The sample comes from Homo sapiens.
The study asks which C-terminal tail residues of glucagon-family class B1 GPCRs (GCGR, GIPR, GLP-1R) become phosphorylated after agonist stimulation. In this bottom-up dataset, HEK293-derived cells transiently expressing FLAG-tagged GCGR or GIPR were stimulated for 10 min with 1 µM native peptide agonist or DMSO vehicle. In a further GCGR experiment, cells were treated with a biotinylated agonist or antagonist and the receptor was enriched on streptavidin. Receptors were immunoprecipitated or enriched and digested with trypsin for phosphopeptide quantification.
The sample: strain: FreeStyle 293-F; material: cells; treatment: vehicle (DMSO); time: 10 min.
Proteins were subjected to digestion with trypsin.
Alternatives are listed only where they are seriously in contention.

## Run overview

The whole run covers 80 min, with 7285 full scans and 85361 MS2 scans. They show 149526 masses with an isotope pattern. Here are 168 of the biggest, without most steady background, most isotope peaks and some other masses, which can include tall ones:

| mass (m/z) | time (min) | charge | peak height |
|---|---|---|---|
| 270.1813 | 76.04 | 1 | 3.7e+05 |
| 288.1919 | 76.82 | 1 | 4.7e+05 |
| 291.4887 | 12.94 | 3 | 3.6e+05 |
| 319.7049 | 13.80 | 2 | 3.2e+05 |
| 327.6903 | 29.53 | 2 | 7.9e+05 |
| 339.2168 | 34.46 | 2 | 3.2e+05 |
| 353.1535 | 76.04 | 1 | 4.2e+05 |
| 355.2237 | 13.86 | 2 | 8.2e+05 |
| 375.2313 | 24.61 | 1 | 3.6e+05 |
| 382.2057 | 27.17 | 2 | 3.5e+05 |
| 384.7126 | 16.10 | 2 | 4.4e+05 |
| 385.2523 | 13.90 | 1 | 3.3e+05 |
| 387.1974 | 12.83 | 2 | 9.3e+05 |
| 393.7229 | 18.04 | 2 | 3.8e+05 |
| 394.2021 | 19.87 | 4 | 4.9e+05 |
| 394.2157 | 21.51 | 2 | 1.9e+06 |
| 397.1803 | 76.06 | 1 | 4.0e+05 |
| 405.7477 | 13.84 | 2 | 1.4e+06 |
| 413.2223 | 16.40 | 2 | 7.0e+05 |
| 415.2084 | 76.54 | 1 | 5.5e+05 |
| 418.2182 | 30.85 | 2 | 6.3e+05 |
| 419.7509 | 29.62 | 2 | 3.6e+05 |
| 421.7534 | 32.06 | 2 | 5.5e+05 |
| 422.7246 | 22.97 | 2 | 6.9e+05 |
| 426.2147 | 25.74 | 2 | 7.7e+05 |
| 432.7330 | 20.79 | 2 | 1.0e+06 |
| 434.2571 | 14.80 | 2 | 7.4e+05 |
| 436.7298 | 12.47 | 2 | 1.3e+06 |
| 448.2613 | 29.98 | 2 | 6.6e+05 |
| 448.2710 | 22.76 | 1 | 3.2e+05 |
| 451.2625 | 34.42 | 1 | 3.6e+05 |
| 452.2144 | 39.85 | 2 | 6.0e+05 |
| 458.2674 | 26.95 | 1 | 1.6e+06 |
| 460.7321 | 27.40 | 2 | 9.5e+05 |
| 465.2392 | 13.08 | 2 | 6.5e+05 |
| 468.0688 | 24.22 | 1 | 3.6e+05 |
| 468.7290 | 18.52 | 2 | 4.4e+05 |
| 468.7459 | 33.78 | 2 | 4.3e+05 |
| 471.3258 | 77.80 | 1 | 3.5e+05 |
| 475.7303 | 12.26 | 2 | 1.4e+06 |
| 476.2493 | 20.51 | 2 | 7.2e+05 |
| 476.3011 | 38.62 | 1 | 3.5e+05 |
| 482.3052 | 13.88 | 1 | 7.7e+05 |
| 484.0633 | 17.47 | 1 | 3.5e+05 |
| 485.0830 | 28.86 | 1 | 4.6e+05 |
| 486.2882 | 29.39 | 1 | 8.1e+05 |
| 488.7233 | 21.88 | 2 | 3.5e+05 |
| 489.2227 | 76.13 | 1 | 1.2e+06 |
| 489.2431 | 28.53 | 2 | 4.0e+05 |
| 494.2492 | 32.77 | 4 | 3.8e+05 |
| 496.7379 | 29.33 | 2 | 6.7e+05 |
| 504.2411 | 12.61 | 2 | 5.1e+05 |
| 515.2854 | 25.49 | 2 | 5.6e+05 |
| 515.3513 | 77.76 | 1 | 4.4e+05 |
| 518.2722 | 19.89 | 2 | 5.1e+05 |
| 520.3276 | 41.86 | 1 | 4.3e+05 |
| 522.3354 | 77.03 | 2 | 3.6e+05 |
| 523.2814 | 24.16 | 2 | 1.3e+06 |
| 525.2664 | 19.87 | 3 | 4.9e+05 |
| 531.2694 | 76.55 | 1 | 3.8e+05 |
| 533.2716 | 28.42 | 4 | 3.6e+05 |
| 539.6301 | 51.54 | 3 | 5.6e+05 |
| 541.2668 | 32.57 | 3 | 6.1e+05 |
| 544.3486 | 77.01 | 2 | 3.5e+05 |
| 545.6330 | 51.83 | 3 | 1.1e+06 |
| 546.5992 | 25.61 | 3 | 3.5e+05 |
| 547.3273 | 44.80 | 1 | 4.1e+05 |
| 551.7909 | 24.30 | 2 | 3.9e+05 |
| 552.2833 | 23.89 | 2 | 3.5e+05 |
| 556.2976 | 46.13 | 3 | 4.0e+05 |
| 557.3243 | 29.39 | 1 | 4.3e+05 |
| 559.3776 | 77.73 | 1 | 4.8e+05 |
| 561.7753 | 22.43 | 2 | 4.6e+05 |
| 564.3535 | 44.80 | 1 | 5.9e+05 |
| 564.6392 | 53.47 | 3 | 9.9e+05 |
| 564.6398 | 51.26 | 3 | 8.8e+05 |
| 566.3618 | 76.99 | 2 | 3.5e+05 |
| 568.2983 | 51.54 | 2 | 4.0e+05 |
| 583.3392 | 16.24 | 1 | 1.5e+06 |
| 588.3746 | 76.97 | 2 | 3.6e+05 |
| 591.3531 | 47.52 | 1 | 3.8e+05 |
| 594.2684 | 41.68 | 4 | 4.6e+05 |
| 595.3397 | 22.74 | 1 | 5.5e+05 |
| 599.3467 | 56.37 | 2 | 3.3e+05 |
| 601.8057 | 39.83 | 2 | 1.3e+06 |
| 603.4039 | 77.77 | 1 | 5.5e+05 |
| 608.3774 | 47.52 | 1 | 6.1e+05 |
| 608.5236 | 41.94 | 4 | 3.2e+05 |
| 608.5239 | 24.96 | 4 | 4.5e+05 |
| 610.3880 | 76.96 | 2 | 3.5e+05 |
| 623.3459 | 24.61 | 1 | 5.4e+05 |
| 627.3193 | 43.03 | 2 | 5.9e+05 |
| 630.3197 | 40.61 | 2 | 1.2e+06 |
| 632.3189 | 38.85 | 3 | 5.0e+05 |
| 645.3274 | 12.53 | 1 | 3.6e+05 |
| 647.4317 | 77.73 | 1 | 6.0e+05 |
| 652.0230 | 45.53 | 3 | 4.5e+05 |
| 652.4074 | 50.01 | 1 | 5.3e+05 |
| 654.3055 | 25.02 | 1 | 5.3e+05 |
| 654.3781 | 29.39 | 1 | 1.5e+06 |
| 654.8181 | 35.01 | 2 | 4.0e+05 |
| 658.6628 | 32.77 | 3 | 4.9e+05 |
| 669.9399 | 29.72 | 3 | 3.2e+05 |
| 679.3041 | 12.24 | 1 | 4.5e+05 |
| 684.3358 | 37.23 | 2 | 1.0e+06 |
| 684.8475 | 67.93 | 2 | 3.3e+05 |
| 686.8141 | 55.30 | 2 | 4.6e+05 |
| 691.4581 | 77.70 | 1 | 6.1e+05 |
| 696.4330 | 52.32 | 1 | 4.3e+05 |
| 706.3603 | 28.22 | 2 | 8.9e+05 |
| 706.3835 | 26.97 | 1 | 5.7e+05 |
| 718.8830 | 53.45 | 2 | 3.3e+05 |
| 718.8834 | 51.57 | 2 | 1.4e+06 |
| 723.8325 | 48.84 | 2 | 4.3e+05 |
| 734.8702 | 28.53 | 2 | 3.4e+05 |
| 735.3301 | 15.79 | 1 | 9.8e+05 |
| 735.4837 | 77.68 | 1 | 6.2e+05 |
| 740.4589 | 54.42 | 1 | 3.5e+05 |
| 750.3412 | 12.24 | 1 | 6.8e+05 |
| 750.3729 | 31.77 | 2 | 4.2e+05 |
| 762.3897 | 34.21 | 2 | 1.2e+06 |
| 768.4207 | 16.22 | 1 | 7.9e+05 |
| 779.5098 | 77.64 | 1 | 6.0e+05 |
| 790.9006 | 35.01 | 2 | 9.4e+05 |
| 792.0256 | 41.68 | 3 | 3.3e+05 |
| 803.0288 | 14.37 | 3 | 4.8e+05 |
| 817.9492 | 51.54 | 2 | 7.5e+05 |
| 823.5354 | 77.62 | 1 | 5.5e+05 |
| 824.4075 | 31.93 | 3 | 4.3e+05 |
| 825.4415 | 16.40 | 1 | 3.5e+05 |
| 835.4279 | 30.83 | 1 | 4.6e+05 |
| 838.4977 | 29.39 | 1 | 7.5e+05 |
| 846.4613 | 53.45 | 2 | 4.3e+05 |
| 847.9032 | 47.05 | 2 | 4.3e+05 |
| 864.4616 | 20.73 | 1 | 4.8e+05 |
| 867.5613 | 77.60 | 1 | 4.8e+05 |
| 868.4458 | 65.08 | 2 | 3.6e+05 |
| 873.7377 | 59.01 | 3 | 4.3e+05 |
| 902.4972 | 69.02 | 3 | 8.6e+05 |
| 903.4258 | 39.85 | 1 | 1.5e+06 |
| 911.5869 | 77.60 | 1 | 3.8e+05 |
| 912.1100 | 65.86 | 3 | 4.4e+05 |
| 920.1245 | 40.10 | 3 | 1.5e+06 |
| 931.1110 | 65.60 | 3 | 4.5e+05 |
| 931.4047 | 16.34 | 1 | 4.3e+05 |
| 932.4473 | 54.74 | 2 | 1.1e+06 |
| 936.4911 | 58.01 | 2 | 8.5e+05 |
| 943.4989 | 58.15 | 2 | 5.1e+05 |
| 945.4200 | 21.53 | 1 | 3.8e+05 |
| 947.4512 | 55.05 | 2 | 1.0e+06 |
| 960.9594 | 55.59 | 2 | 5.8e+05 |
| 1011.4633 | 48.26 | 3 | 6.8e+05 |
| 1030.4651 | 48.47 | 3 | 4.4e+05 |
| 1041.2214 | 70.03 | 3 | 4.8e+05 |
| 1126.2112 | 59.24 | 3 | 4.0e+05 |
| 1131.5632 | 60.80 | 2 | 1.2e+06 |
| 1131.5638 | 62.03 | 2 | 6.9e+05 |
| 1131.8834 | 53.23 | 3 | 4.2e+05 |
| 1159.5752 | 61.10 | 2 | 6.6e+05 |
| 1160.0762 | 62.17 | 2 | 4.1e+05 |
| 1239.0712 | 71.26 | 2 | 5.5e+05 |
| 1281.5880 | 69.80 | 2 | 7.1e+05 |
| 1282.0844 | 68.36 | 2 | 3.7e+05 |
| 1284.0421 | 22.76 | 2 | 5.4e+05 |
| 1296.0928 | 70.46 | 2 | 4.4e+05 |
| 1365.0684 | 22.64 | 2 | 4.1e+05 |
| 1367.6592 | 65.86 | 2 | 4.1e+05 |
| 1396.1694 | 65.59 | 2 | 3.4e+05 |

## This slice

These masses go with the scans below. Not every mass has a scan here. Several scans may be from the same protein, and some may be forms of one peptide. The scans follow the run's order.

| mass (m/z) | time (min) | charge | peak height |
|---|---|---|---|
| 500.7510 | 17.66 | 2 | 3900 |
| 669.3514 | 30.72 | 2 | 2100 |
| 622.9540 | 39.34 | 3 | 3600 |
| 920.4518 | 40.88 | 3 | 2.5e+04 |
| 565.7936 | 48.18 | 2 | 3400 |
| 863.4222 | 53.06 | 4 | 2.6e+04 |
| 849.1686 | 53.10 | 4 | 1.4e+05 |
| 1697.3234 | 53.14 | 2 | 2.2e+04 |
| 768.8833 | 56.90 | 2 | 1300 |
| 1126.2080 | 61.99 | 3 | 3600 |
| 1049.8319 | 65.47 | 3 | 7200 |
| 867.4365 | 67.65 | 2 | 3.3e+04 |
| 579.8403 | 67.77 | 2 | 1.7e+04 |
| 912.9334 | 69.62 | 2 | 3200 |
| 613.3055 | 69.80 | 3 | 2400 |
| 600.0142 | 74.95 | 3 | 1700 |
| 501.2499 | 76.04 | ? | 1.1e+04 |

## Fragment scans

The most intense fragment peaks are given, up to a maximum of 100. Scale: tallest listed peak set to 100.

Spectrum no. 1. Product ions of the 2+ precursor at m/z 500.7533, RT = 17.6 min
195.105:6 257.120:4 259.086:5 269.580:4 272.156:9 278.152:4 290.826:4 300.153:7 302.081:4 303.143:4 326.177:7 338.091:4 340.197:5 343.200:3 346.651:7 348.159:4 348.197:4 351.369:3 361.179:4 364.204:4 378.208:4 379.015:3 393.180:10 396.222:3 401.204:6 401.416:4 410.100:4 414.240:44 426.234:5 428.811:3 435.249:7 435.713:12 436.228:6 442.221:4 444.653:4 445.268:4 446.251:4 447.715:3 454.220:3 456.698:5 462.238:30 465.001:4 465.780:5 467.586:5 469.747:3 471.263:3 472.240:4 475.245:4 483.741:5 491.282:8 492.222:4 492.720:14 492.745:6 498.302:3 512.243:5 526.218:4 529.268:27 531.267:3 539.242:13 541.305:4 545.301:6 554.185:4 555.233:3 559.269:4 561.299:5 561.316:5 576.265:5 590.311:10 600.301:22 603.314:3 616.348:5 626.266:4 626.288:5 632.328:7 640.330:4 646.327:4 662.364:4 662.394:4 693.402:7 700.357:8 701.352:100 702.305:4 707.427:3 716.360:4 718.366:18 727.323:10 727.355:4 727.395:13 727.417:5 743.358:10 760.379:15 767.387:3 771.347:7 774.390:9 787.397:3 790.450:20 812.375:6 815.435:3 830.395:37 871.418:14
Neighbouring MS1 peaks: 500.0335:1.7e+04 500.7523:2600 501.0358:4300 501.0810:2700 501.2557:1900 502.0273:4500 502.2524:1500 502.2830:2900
Possible peptides:
  (+57.02)-LETADAPAR, 85%
From: Insulin receptor substrate 4 (IRS4, O14654)
Fragment matches: 701.352 (y7+) | 414.240 (y4+) | 830.395 (y8+) | 529.268 (y5+) | 600.301 (y6+) | 272.156 (a2+) | 300.153 (b2+) | 326.177 (y3-NH3+) | 401.204 (b3+) | 812.375 (y8-H2O+) | 512.243 (y5-NH3+) | 472.240 (b4+) | 454.220 (b4-H2O+) | 343.200 (y3+)

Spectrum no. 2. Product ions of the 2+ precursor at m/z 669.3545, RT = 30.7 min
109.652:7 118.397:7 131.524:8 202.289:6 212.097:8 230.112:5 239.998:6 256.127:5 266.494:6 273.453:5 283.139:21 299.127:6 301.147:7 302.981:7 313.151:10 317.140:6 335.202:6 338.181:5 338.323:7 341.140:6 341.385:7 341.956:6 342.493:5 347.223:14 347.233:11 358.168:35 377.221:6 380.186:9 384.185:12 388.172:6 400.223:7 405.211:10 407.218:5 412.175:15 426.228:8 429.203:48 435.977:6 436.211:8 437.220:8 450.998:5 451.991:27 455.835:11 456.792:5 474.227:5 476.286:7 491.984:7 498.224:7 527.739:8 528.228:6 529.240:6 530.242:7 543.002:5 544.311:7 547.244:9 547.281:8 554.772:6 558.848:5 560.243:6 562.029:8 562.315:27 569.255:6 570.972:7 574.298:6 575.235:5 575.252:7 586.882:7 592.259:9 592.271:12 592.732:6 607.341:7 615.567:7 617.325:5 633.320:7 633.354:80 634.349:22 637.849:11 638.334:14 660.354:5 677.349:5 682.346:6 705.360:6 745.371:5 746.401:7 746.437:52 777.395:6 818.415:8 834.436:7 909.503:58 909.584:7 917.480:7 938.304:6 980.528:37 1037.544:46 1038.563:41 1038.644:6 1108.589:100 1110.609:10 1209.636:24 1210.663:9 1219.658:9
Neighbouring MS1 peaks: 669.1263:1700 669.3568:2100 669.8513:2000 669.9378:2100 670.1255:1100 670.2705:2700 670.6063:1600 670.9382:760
Possible peptides:
  (+57.02)-ATAGAYIASQTVK, 90%
From: Proteasome subunit beta type-5 (PSMB5, P28074)
Fragment matches: 1108.589 (y11+) | 633.354 (y6+) | 909.503 (y8+) | 746.437 (y7+) | 429.203 (b5+) | 1037.544 (y10+) | 980.528 (y9+) | 358.168 (b4+) | 562.315 (y5+) | 1209.636 (y12+) | 283.139 (b3-H2O+) | 592.271 (b6+) | 347.233 (y3+) | 405.211 (internal GAYI) | 212.097 (b2-H2O+) | 301.147 (b3+) | 544.311 (y5-H2O+) | 705.360 (b7+) | 660.354 (precursor-H2O++) | 230.112 (b2+)

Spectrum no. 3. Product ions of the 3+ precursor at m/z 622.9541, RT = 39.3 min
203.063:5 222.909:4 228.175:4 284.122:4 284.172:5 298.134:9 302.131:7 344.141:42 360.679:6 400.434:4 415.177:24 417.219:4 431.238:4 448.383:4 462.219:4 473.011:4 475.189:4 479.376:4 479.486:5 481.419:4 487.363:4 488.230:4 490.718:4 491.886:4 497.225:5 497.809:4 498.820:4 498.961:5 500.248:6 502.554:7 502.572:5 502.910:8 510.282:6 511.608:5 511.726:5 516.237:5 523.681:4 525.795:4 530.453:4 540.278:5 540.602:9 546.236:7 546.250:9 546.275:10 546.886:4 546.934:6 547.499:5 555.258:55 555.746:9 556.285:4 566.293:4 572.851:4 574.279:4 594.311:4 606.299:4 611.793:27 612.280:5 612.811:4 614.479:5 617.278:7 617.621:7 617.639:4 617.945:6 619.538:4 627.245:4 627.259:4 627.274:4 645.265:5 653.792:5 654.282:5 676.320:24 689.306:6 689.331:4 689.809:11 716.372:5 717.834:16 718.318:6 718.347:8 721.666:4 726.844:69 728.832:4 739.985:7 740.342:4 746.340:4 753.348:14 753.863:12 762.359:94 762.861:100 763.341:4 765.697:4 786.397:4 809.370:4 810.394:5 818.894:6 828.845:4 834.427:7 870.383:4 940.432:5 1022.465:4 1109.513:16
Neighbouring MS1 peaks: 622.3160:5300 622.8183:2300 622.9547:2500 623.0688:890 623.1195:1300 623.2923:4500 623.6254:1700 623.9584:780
Possible peptides:
  DDIATELPC(+57.02)HHFFHK, 99%
From: E3 ubiquitin-protein ligase Praja-2 (PJA2, O43164)
Fragment matches: 762.861 (y12++ isotope) | 762.359 (y12++) | 726.844 (y11++) | 555.258 (y8++) | 344.141 (b3+) | 611.793 (y9++) | 676.320 (y10++) | 415.177 (b4+) | 1109.513 (y8+) | 717.834 (y11-H2O++) | 753.348 (y12-H2O++) | 753.863 (y12-NH3++) | 617.278 (precursor-NH3+++) | 302.131 (internal ATE) | 818.894 (y13++) | 718.318 (y11-NH3++) | 203.063 (a2+) | 284.172 (y2+) | 810.394 (y13-NH3++) | 516.237 (b5+) | 645.265 (b6+) | 488.230 (a5+) | 627.259 (b6-H2O+) | 740.342 (b7-H2O+) | 431.238 (y3+) | 284.122 (internal ATE-H2O)

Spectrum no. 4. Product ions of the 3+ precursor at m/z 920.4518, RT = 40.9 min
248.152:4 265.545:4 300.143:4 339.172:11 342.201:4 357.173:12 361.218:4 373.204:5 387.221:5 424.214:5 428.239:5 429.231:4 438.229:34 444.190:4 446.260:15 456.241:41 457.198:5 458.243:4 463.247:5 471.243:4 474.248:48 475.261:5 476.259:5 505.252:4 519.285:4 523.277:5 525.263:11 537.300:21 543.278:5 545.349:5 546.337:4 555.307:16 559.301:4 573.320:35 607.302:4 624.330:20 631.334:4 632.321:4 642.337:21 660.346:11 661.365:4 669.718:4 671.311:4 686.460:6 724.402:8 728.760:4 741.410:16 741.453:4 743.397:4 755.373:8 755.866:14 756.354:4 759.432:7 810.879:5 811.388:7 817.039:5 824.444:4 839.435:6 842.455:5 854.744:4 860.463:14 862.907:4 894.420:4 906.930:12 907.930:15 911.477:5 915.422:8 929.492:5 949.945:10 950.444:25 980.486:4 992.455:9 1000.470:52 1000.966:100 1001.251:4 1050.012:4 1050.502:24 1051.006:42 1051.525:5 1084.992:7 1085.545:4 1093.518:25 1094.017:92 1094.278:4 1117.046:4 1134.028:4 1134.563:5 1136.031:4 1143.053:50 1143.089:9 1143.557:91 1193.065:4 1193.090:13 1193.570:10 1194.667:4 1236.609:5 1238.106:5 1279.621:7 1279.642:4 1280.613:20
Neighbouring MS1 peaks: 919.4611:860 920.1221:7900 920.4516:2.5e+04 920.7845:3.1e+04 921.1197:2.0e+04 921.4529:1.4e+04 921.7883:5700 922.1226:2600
Possible peptides: unknown

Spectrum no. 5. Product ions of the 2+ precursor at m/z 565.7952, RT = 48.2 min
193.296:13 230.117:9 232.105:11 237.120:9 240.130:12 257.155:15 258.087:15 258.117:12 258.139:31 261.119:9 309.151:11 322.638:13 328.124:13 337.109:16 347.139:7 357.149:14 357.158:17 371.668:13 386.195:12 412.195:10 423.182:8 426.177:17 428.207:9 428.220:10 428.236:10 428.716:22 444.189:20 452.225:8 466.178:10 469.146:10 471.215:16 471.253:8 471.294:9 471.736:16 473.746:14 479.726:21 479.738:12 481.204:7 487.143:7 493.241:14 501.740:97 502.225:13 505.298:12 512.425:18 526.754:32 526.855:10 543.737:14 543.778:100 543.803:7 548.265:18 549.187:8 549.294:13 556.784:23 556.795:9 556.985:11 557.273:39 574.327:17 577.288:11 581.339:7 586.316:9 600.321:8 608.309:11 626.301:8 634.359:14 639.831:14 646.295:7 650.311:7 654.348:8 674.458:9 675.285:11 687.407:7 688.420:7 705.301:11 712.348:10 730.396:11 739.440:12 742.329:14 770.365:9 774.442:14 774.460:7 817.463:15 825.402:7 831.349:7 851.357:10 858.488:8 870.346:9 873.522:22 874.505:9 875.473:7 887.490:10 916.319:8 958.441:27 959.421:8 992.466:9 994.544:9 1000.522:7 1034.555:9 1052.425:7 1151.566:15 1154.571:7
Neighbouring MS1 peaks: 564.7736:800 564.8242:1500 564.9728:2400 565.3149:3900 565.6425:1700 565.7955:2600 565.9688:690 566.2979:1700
Possible peptides:
  PC(+57.02)VSIWLQK, 40%
From: E3 ubiquitin-protein ligase Praja-2 (PJA2, O43164) (or a close relative), if the peptide is right
Fragment matches: 557.273 (b5+) | 258.139 (y2-NH3+) | 873.522 (y7+) | 444.189 (b4+) | 357.158 (b3+) | 426.177 (b4-H2O+) | 574.327 (y4+) | 258.087 (b2+) | 774.442 (y6+) | 556.795 (precursor-H2O++) | 687.407 (y5+)

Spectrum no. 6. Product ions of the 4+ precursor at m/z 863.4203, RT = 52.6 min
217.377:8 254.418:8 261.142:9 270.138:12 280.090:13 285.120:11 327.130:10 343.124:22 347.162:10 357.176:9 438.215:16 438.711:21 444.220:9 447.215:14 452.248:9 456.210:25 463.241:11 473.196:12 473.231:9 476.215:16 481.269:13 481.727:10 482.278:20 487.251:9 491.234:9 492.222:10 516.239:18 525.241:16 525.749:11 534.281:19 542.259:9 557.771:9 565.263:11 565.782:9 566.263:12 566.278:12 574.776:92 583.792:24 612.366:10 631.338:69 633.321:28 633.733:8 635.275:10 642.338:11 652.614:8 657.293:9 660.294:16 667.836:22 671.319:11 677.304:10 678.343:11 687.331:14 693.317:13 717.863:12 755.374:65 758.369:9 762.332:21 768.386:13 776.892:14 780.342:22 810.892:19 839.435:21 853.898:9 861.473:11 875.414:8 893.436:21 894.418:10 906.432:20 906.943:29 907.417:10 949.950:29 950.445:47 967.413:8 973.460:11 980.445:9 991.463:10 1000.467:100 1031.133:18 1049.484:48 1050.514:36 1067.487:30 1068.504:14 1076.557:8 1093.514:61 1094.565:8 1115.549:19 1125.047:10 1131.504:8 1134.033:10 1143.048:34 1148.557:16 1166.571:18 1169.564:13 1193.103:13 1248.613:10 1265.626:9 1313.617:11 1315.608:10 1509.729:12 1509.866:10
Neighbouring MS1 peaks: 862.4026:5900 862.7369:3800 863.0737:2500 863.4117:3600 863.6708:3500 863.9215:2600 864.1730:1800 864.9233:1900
Possible peptides: none found

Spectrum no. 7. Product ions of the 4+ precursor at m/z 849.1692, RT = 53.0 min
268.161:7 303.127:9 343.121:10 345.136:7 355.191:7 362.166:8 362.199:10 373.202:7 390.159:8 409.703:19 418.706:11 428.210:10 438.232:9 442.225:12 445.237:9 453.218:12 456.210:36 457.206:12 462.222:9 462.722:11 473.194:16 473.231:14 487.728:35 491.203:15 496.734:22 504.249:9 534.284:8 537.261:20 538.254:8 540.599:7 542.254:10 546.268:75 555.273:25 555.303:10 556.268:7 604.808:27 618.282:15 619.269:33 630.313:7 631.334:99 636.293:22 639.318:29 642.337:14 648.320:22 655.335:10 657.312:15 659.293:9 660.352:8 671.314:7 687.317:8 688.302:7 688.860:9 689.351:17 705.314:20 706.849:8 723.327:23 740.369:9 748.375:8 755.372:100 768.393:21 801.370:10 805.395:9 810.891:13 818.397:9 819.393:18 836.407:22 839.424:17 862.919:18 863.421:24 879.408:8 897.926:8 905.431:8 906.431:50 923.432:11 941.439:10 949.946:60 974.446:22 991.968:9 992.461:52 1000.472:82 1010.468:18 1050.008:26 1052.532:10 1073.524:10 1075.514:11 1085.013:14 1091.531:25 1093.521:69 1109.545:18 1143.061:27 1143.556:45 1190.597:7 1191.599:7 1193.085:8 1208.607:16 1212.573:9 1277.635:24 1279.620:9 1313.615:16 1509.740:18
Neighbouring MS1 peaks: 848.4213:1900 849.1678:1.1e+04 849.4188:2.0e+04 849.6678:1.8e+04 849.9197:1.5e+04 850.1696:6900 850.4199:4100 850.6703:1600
Possible peptides:
  QSSGLYSLSSVVSVTSSSQPVTC(+57.02)NVAHPATNTK, 99%
Fragment matches: 755.372 (y14++) | 631.334 (y6+) | 1000.472 (y19++) | 1093.521 (y21++) | 949.946 (y18++) | 992.461 (b10-H2O+) | 906.431 (y17++) | 1143.556 (y22++ isotope) | 456.210 (b5-NH3+) | 619.269 (b6-NH3+) | 1143.061 (y22++) | 1050.008 (y20++) | 1091.531 (b11-H2O+) | 863.421 (y16++ isotope) | 1277.635 (b13-H2O+) | 723.327 (b7+) | 636.293 (b6+) | 836.407 (b8+) | 768.393 (y7+) | 705.314 (b7-H2O+) | 1010.468 (b10+) | 1509.740 (y14+) | 1109.545 (b11+) | 819.393 (y15++) | 862.919 (y16++) | 839.424 (y8+) | 1313.615 (y12+) | 1208.607 (b12+) | 618.282 (b6-H2O+) | 657.312 (y12++) | 473.231 (b5+) | 1085.013 (y21-NH3++) | 810.891 (y15-NH3++) | 923.432 (b9+) | 362.199 (y3+) | 343.121 (b4-NH3+) | 941.439 (y18-NH3++) | 1052.532 (y10+) | 303.127 (b3+) | 818.397 (b8-H2O+) | 991.968 (y19-NH3++) | 445.237 (y4-H2O+) | 1279.620 (y25++) | 1212.573 (y11+) | 905.431 (b9-H2O+) | 897.926 (y17-NH3++) | 534.284 (y5+) | 706.849 (y13++) | 390.159 (internal SSSQ) | 1191.599 (b12-H2O+ isotope) | 373.202 (internal SSVV) | 671.314 (internal PVTC(+57.02)NV) | 1190.597 (b12-H2O+)

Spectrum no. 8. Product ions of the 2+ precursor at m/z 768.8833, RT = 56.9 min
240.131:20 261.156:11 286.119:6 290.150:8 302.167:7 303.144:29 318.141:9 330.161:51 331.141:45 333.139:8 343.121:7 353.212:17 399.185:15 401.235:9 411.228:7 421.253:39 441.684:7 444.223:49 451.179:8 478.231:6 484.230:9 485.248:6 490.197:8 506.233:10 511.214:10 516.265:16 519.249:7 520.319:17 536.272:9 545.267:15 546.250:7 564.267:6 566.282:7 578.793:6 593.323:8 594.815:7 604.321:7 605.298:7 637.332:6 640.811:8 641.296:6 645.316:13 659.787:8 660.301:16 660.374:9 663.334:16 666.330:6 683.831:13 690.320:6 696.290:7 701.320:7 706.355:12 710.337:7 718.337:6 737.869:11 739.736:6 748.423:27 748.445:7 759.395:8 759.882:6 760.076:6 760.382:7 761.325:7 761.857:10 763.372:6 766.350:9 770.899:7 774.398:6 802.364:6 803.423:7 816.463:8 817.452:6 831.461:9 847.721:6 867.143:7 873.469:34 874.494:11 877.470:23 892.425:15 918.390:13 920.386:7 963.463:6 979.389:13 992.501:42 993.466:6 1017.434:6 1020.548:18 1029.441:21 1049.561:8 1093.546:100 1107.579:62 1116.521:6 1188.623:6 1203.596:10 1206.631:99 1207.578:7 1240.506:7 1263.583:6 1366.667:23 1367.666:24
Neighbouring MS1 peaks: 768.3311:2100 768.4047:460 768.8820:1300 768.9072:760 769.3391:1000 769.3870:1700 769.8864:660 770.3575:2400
Possible peptides:
  (+57.02)-LC(+57.02)LTDEEVVFVR, 90%
From: Insulin receptor substrate 4 (IRS4, O14654)
Fragment matches: 1093.546 (y9+) | 1206.631 (y10+) | 330.161 (internal LTD) | 444.223 (b3+) | 331.141 (b2+) | 992.501 (y8+) | 421.253 (y3+) | 303.144 (a2+) | 1367.666 (y11+ isotope) | 877.470 (y7+) | 1366.667 (y11+) | 520.319 (y4+) | 660.301 (b5+) | 545.267 (b4+) | 918.390 (b7+) | 683.831 (y11++) | 490.197 (internal C(+57.02)LTD) | 594.815 (y10-H2O++) | 748.445 (y6+) | 760.382 (precursor-NH3++) | 1263.583 (b10+) | 759.882 (precursor-H2O++) | 1116.521 (b9+) | 1017.434 (b8+) | 1188.623 (y10-H2O+)

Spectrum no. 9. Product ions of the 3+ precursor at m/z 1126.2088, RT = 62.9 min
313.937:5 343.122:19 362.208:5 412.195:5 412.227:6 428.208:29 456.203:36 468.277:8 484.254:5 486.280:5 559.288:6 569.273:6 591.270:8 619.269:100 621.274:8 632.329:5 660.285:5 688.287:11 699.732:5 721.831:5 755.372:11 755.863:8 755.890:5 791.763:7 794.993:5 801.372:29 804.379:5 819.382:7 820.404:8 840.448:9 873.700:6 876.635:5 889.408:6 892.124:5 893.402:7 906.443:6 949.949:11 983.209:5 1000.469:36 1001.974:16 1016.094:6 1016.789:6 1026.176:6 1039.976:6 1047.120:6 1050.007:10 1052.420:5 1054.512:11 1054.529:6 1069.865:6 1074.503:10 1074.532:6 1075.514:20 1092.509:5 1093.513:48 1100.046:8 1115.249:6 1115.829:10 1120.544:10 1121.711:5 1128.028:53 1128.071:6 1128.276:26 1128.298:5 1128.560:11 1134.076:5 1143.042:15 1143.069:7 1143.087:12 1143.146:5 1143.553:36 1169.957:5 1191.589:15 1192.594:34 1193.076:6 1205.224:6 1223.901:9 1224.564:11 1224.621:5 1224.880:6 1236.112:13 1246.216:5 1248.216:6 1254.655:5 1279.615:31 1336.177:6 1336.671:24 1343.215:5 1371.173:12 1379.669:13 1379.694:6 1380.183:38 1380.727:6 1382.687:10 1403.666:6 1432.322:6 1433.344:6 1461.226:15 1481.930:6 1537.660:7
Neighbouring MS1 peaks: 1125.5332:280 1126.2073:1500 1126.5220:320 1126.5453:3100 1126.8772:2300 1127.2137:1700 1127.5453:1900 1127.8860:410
Against scan 7, this peptide measures about 17.04 Da lighter. Recurring here: that scan's y14++, y17++, y18++, y19++, y20++, y21++, y22++ and y25++. Shifted by that mass: scan 7's b8+ to 819.382, b11+ to 1092.509, b12+ to 1191.589.
Possible peptides:
  (-17.03)-QSSGLYSLSSVVSVTSSSQPVTC(+57.02)NVAHPATNTK, 90%
Fragment matches: 619.269 (b6+) | 1093.513 (y21++) | 1000.469 (y19++) | 456.203 (b5+) | 1192.594 (y23++) | 1279.615 (y25++) | 801.372 (b8-H2O+) | 1075.514 (b11-NH3+) | 343.122 (b4+) | 1191.589 (b12+) | 1461.226 (y28++) | 1236.112 (y24++) | 1371.173 (y27-NH3++) | 688.287 (b7-H2O+) | 755.372 (y14++) | 949.949 (y18++) | 1074.503 (b11-H2O+) | 1050.007 (y20++) | 1120.544 (precursor-NH3+++) | 591.270 (a6+) | 1143.069 (y22++) | 819.382 (b8+) | 1336.177 (y26++) | 1379.694 (y27++) | 889.408 (b9-NH3+) | 906.443 (y17++) | 1134.076 (y22-H2O++) | 1092.509 (b11+) | 362.208 (y3+)

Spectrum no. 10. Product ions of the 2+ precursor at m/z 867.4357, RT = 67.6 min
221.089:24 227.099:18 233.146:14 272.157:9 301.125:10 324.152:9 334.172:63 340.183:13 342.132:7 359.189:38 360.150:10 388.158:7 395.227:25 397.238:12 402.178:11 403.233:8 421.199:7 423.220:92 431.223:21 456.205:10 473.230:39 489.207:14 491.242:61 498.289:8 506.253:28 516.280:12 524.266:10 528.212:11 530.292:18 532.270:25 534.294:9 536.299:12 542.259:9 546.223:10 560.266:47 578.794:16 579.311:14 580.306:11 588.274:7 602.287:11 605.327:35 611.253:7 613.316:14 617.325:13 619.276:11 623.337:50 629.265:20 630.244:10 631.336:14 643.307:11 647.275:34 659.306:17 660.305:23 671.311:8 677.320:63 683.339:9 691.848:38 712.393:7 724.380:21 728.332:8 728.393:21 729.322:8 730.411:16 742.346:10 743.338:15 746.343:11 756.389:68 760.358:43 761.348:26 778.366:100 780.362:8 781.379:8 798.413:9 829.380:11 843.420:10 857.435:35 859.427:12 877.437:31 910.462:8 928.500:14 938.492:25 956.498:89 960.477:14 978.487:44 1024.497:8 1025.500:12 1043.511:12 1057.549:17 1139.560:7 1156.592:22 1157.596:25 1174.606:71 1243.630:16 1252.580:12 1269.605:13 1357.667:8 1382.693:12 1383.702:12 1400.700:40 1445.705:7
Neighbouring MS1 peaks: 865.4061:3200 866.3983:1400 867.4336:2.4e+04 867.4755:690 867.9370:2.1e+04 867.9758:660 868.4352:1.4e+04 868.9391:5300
Possible peptides:
  GYLPEPVTVTWNSGTL, 99%
Fragment matches: 778.366 (y7+) | 423.220 (internal PEPV) | 956.498 (b9+) | 1174.606 (y11+) | 756.389 (b7+) | 677.320 (y6+) | 334.172 (b3+) | 491.242 (y5+) | 623.337 (internal PEPVTV) | 560.266 (b5+) | 978.487 (y9+) | 760.358 (y7-H2O+) | 1400.700 (y13+) | 473.230 (y5-H2O+) | 359.189 (y4-H2O+) | 857.435 (b8+) | 877.437 (y8+) | 761.348 (y7-NH3+) | 938.492 (b9-H2O+) | 1157.596 (y11-NH3+) | 532.270 (a5+) | 221.089 (b2+) | 660.305 (y6-NH3+) | 1156.592 (y11-H2O+) | 728.393 (a7+) | 431.223 (b4+) | 227.099 (internal PE) | 659.306 (y6-H2O+) | 1057.549 (b10+) | 1243.630 (b11+) | 489.207 (internal TWNS) | 233.146 (y2+) | 928.500 (a9+) | 960.477 (y9-H2O+) | 340.183 (internal LPE) | 1383.702 (y13-H2O+ isotope) | 1382.693 (y13-H2O+) | 859.427 (y8-H2O+) | 360.150 (internal NSGT) | 301.125 (internal WN) | 524.266 (internal PEPVT) | 542.259 (b5-H2O+) | 324.152 (internal PEP) | 272.157 (y3-H2O+) | 403.233 (a4+) | 1357.667 (b12+) | 498.289 (internal PVTVT) | 388.158 (internal WNS)

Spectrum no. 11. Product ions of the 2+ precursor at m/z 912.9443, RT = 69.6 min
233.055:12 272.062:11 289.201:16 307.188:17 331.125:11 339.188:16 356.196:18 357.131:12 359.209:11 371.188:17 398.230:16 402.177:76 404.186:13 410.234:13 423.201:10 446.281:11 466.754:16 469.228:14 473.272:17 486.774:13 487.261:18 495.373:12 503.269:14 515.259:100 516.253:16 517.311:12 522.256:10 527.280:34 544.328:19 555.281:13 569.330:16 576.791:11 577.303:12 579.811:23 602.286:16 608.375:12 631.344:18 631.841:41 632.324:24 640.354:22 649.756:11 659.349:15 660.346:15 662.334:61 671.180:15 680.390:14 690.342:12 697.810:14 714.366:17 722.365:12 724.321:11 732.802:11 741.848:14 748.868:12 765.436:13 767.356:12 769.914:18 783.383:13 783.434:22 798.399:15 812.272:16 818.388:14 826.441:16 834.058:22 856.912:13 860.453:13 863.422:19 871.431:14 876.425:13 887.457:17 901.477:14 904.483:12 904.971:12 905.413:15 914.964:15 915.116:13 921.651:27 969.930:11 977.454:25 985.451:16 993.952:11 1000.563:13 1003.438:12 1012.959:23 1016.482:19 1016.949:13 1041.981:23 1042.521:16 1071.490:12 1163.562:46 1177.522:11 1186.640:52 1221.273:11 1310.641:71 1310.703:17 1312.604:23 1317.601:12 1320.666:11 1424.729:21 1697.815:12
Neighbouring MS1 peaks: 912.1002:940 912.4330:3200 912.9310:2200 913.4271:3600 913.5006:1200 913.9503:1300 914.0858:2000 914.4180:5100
Possible peptides:
  (+57.02)-AC(+57.02)LIFFDEIDAIGGAR, 40%
From: 26S proteasome regulatory subunit 7 (PSMC2, P35998), if the peptide is right
Fragment matches: 515.259 (b4+) | 402.177 (b3+) | 1310.641 (y12+) | 662.334 (b5+) | 1163.562 (y11+) | 544.328 (y6+) | 1016.482 (y10+) | 659.349 (y7+) | 901.477 (y9+)

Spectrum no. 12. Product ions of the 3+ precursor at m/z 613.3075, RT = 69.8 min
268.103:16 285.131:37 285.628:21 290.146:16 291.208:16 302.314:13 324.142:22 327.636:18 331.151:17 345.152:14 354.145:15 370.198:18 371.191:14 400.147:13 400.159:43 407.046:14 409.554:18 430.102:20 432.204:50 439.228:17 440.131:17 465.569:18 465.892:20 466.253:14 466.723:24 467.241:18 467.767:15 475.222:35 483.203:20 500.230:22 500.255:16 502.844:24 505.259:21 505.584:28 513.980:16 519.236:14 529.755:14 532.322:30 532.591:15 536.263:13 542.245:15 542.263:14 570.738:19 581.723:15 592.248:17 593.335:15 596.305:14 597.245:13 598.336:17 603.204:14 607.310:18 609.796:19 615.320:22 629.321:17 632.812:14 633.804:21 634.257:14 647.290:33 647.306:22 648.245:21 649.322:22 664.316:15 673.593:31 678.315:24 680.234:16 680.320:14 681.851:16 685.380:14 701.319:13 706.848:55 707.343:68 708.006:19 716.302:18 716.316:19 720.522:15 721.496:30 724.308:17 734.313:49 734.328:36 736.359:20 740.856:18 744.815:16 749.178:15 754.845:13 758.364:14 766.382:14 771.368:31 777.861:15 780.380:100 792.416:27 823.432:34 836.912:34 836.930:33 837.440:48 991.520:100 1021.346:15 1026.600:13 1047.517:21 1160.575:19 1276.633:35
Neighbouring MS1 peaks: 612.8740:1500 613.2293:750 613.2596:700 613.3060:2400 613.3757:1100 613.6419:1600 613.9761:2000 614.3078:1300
Possible peptides:
  FHFSQSLTVIHDFLF, 99%
From: FAS-associated factor 2 (FAF2, Q96CS3)
Fragment matches: 991.520 (y8+) | 780.380 (b13++) | 707.343 (b12++ isotope) | 706.848 (b12++) | 432.204 (b3+) | 400.159 (internal HDF) | 285.131 (b2+) | 734.328 (b6+) | 647.290 (b5+) | 836.930 (b14++) | 771.368 (b13-H2O++) | 678.315 (y5+) | 649.322 (b11++) | 1047.517 (b9+) | 716.316 (b6-H2O+) | 607.310 (precursor-H2O+++) | 519.236 (b4+)

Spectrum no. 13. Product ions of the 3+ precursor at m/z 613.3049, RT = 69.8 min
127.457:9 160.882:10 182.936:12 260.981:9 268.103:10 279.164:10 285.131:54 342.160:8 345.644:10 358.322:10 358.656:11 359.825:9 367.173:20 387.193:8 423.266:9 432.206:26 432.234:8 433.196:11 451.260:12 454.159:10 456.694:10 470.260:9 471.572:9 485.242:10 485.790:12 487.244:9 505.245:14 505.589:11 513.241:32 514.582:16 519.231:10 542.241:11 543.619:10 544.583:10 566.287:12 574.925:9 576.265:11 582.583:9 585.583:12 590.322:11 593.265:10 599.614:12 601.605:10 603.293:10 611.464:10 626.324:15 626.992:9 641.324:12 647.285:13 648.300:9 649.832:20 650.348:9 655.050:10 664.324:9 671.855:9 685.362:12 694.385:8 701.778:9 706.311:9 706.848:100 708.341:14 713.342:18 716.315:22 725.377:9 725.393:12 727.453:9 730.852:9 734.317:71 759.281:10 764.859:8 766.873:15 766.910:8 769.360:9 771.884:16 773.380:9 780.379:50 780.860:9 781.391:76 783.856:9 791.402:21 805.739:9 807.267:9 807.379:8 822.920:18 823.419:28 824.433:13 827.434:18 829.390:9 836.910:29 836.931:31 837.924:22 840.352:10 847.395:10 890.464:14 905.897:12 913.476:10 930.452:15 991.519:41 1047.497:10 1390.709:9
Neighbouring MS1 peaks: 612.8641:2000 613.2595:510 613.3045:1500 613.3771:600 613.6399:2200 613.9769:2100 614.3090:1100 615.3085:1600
The same precursor as scan 12 and at about the same time. Recurring here: scan 12's b4+, b5+, b6+, b9+, b12++, b13++, b14++ and y8+.
Possible peptides:
  FHFSQSLTVIHDFLF, 99%
From: FAS-associated factor 2 (FAF2, Q96CS3)
Fragment matches: 706.848 (b12++) | 734.317 (b6+) | 285.131 (b2+) | 780.379 (b13++) | 991.519 (y8+) | 513.241 (internal IHDF) | 836.931 (b14++) | 432.206 (b3+) | 716.315 (b6-H2O+) | 791.402 (y6+) | 771.884 (b13-NH3++) | 930.452 (b8-H2O+) | 890.464 (y7+) | 647.285 (b5+) | 451.260 (internal TVIH) | 358.656 (b6-H2O++) | 1047.497 (b9+) | 519.231 (b4+) | 279.164 (y2+) | 847.395 (b7+) | 829.390 (b7-H2O+) | 773.380 (y6-H2O+) | 387.193 (y6-H2O++)

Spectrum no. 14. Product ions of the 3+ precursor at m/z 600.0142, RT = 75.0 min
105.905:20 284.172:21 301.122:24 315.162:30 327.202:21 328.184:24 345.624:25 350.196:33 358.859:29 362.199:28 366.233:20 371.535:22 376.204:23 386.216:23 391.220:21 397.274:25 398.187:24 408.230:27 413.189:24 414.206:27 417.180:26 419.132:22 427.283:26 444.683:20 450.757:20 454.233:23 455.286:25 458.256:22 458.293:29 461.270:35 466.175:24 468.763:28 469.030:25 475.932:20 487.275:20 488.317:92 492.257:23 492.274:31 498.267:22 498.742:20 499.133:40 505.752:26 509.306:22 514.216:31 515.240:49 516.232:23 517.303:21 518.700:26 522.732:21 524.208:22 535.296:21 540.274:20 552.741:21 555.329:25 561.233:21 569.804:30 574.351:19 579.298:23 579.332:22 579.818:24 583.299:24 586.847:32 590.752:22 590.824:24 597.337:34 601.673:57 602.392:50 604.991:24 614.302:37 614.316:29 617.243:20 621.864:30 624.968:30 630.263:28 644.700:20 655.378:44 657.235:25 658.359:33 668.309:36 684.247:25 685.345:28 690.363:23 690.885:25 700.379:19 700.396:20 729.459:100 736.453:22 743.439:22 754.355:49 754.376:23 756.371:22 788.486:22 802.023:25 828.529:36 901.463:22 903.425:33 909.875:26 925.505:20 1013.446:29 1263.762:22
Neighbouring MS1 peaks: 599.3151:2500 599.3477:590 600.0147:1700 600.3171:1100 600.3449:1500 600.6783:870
Possible peptides:
  (+57.02)-LNTEVASVVVQLLSIR, 40%
From: Insulin receptor substrate 4 (IRS4, O14654), if the peptide is right
Fragment matches: 729.459 (y6+) | 488.317 (y4+) | 515.240 (b4+) | 828.529 (y7+) | 614.316 (b5+) | 685.345 (b6+) | 754.376 (b7-H2O+)

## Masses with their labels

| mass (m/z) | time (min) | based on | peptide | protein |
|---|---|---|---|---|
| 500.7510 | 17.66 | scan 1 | (+57.02)-LETADAPAR | IRS4 |
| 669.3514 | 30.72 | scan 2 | (+57.02)-ATAGAYIASQTVK | PSMB5 |
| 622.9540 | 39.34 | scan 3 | DDIATELPC(+57.02)HHFFHK | PJA2 |
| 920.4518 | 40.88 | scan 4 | not assigned | - |
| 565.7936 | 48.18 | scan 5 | PC(+57.02)VSIWLQK (only a guess) | PJA2 (or a close relative), if the peptide is right |
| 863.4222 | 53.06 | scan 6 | not assigned | - |
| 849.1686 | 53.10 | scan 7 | QSSGLYSLSSVVSVTSSSQPVTC(+57.02)NVAHPATNTK | - |
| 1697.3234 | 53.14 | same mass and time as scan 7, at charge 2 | QSSGLYSLSSVVSVTSSSQPVTC(+57.02)NVAHPATNTK | - |
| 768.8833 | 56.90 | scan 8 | (+57.02)-LC(+57.02)LTDEEVVFVR | IRS4 |
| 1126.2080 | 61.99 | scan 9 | (-17.03)-QSSGLYSLSSVVSVTSSSQPVTC(+57.02)NVAHPATNTK | - |
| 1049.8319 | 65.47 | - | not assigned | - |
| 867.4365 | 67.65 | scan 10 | GYLPEPVTVTWNSGTL | - |
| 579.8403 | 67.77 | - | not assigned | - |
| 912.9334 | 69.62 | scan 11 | (+57.02)-AC(+57.02)LIFFDEIDAIGGAR (only a guess) | PSMC2, if the peptide is right |
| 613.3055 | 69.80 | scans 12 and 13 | FHFSQSLTVIHDFLF | FAF2 |
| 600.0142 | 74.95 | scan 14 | (+57.02)-LNTEVASVVVQLLSIR (only a guess) | IRS4, if the peptide is right |
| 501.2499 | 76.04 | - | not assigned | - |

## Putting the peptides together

- Scans 1 and 8: 2 peptides of Insulin receptor substrate 4 (IRS4, O14654). These scans cover residues 100-108 and 256-267 of its 1257 residues. Scan 14 may belong here too.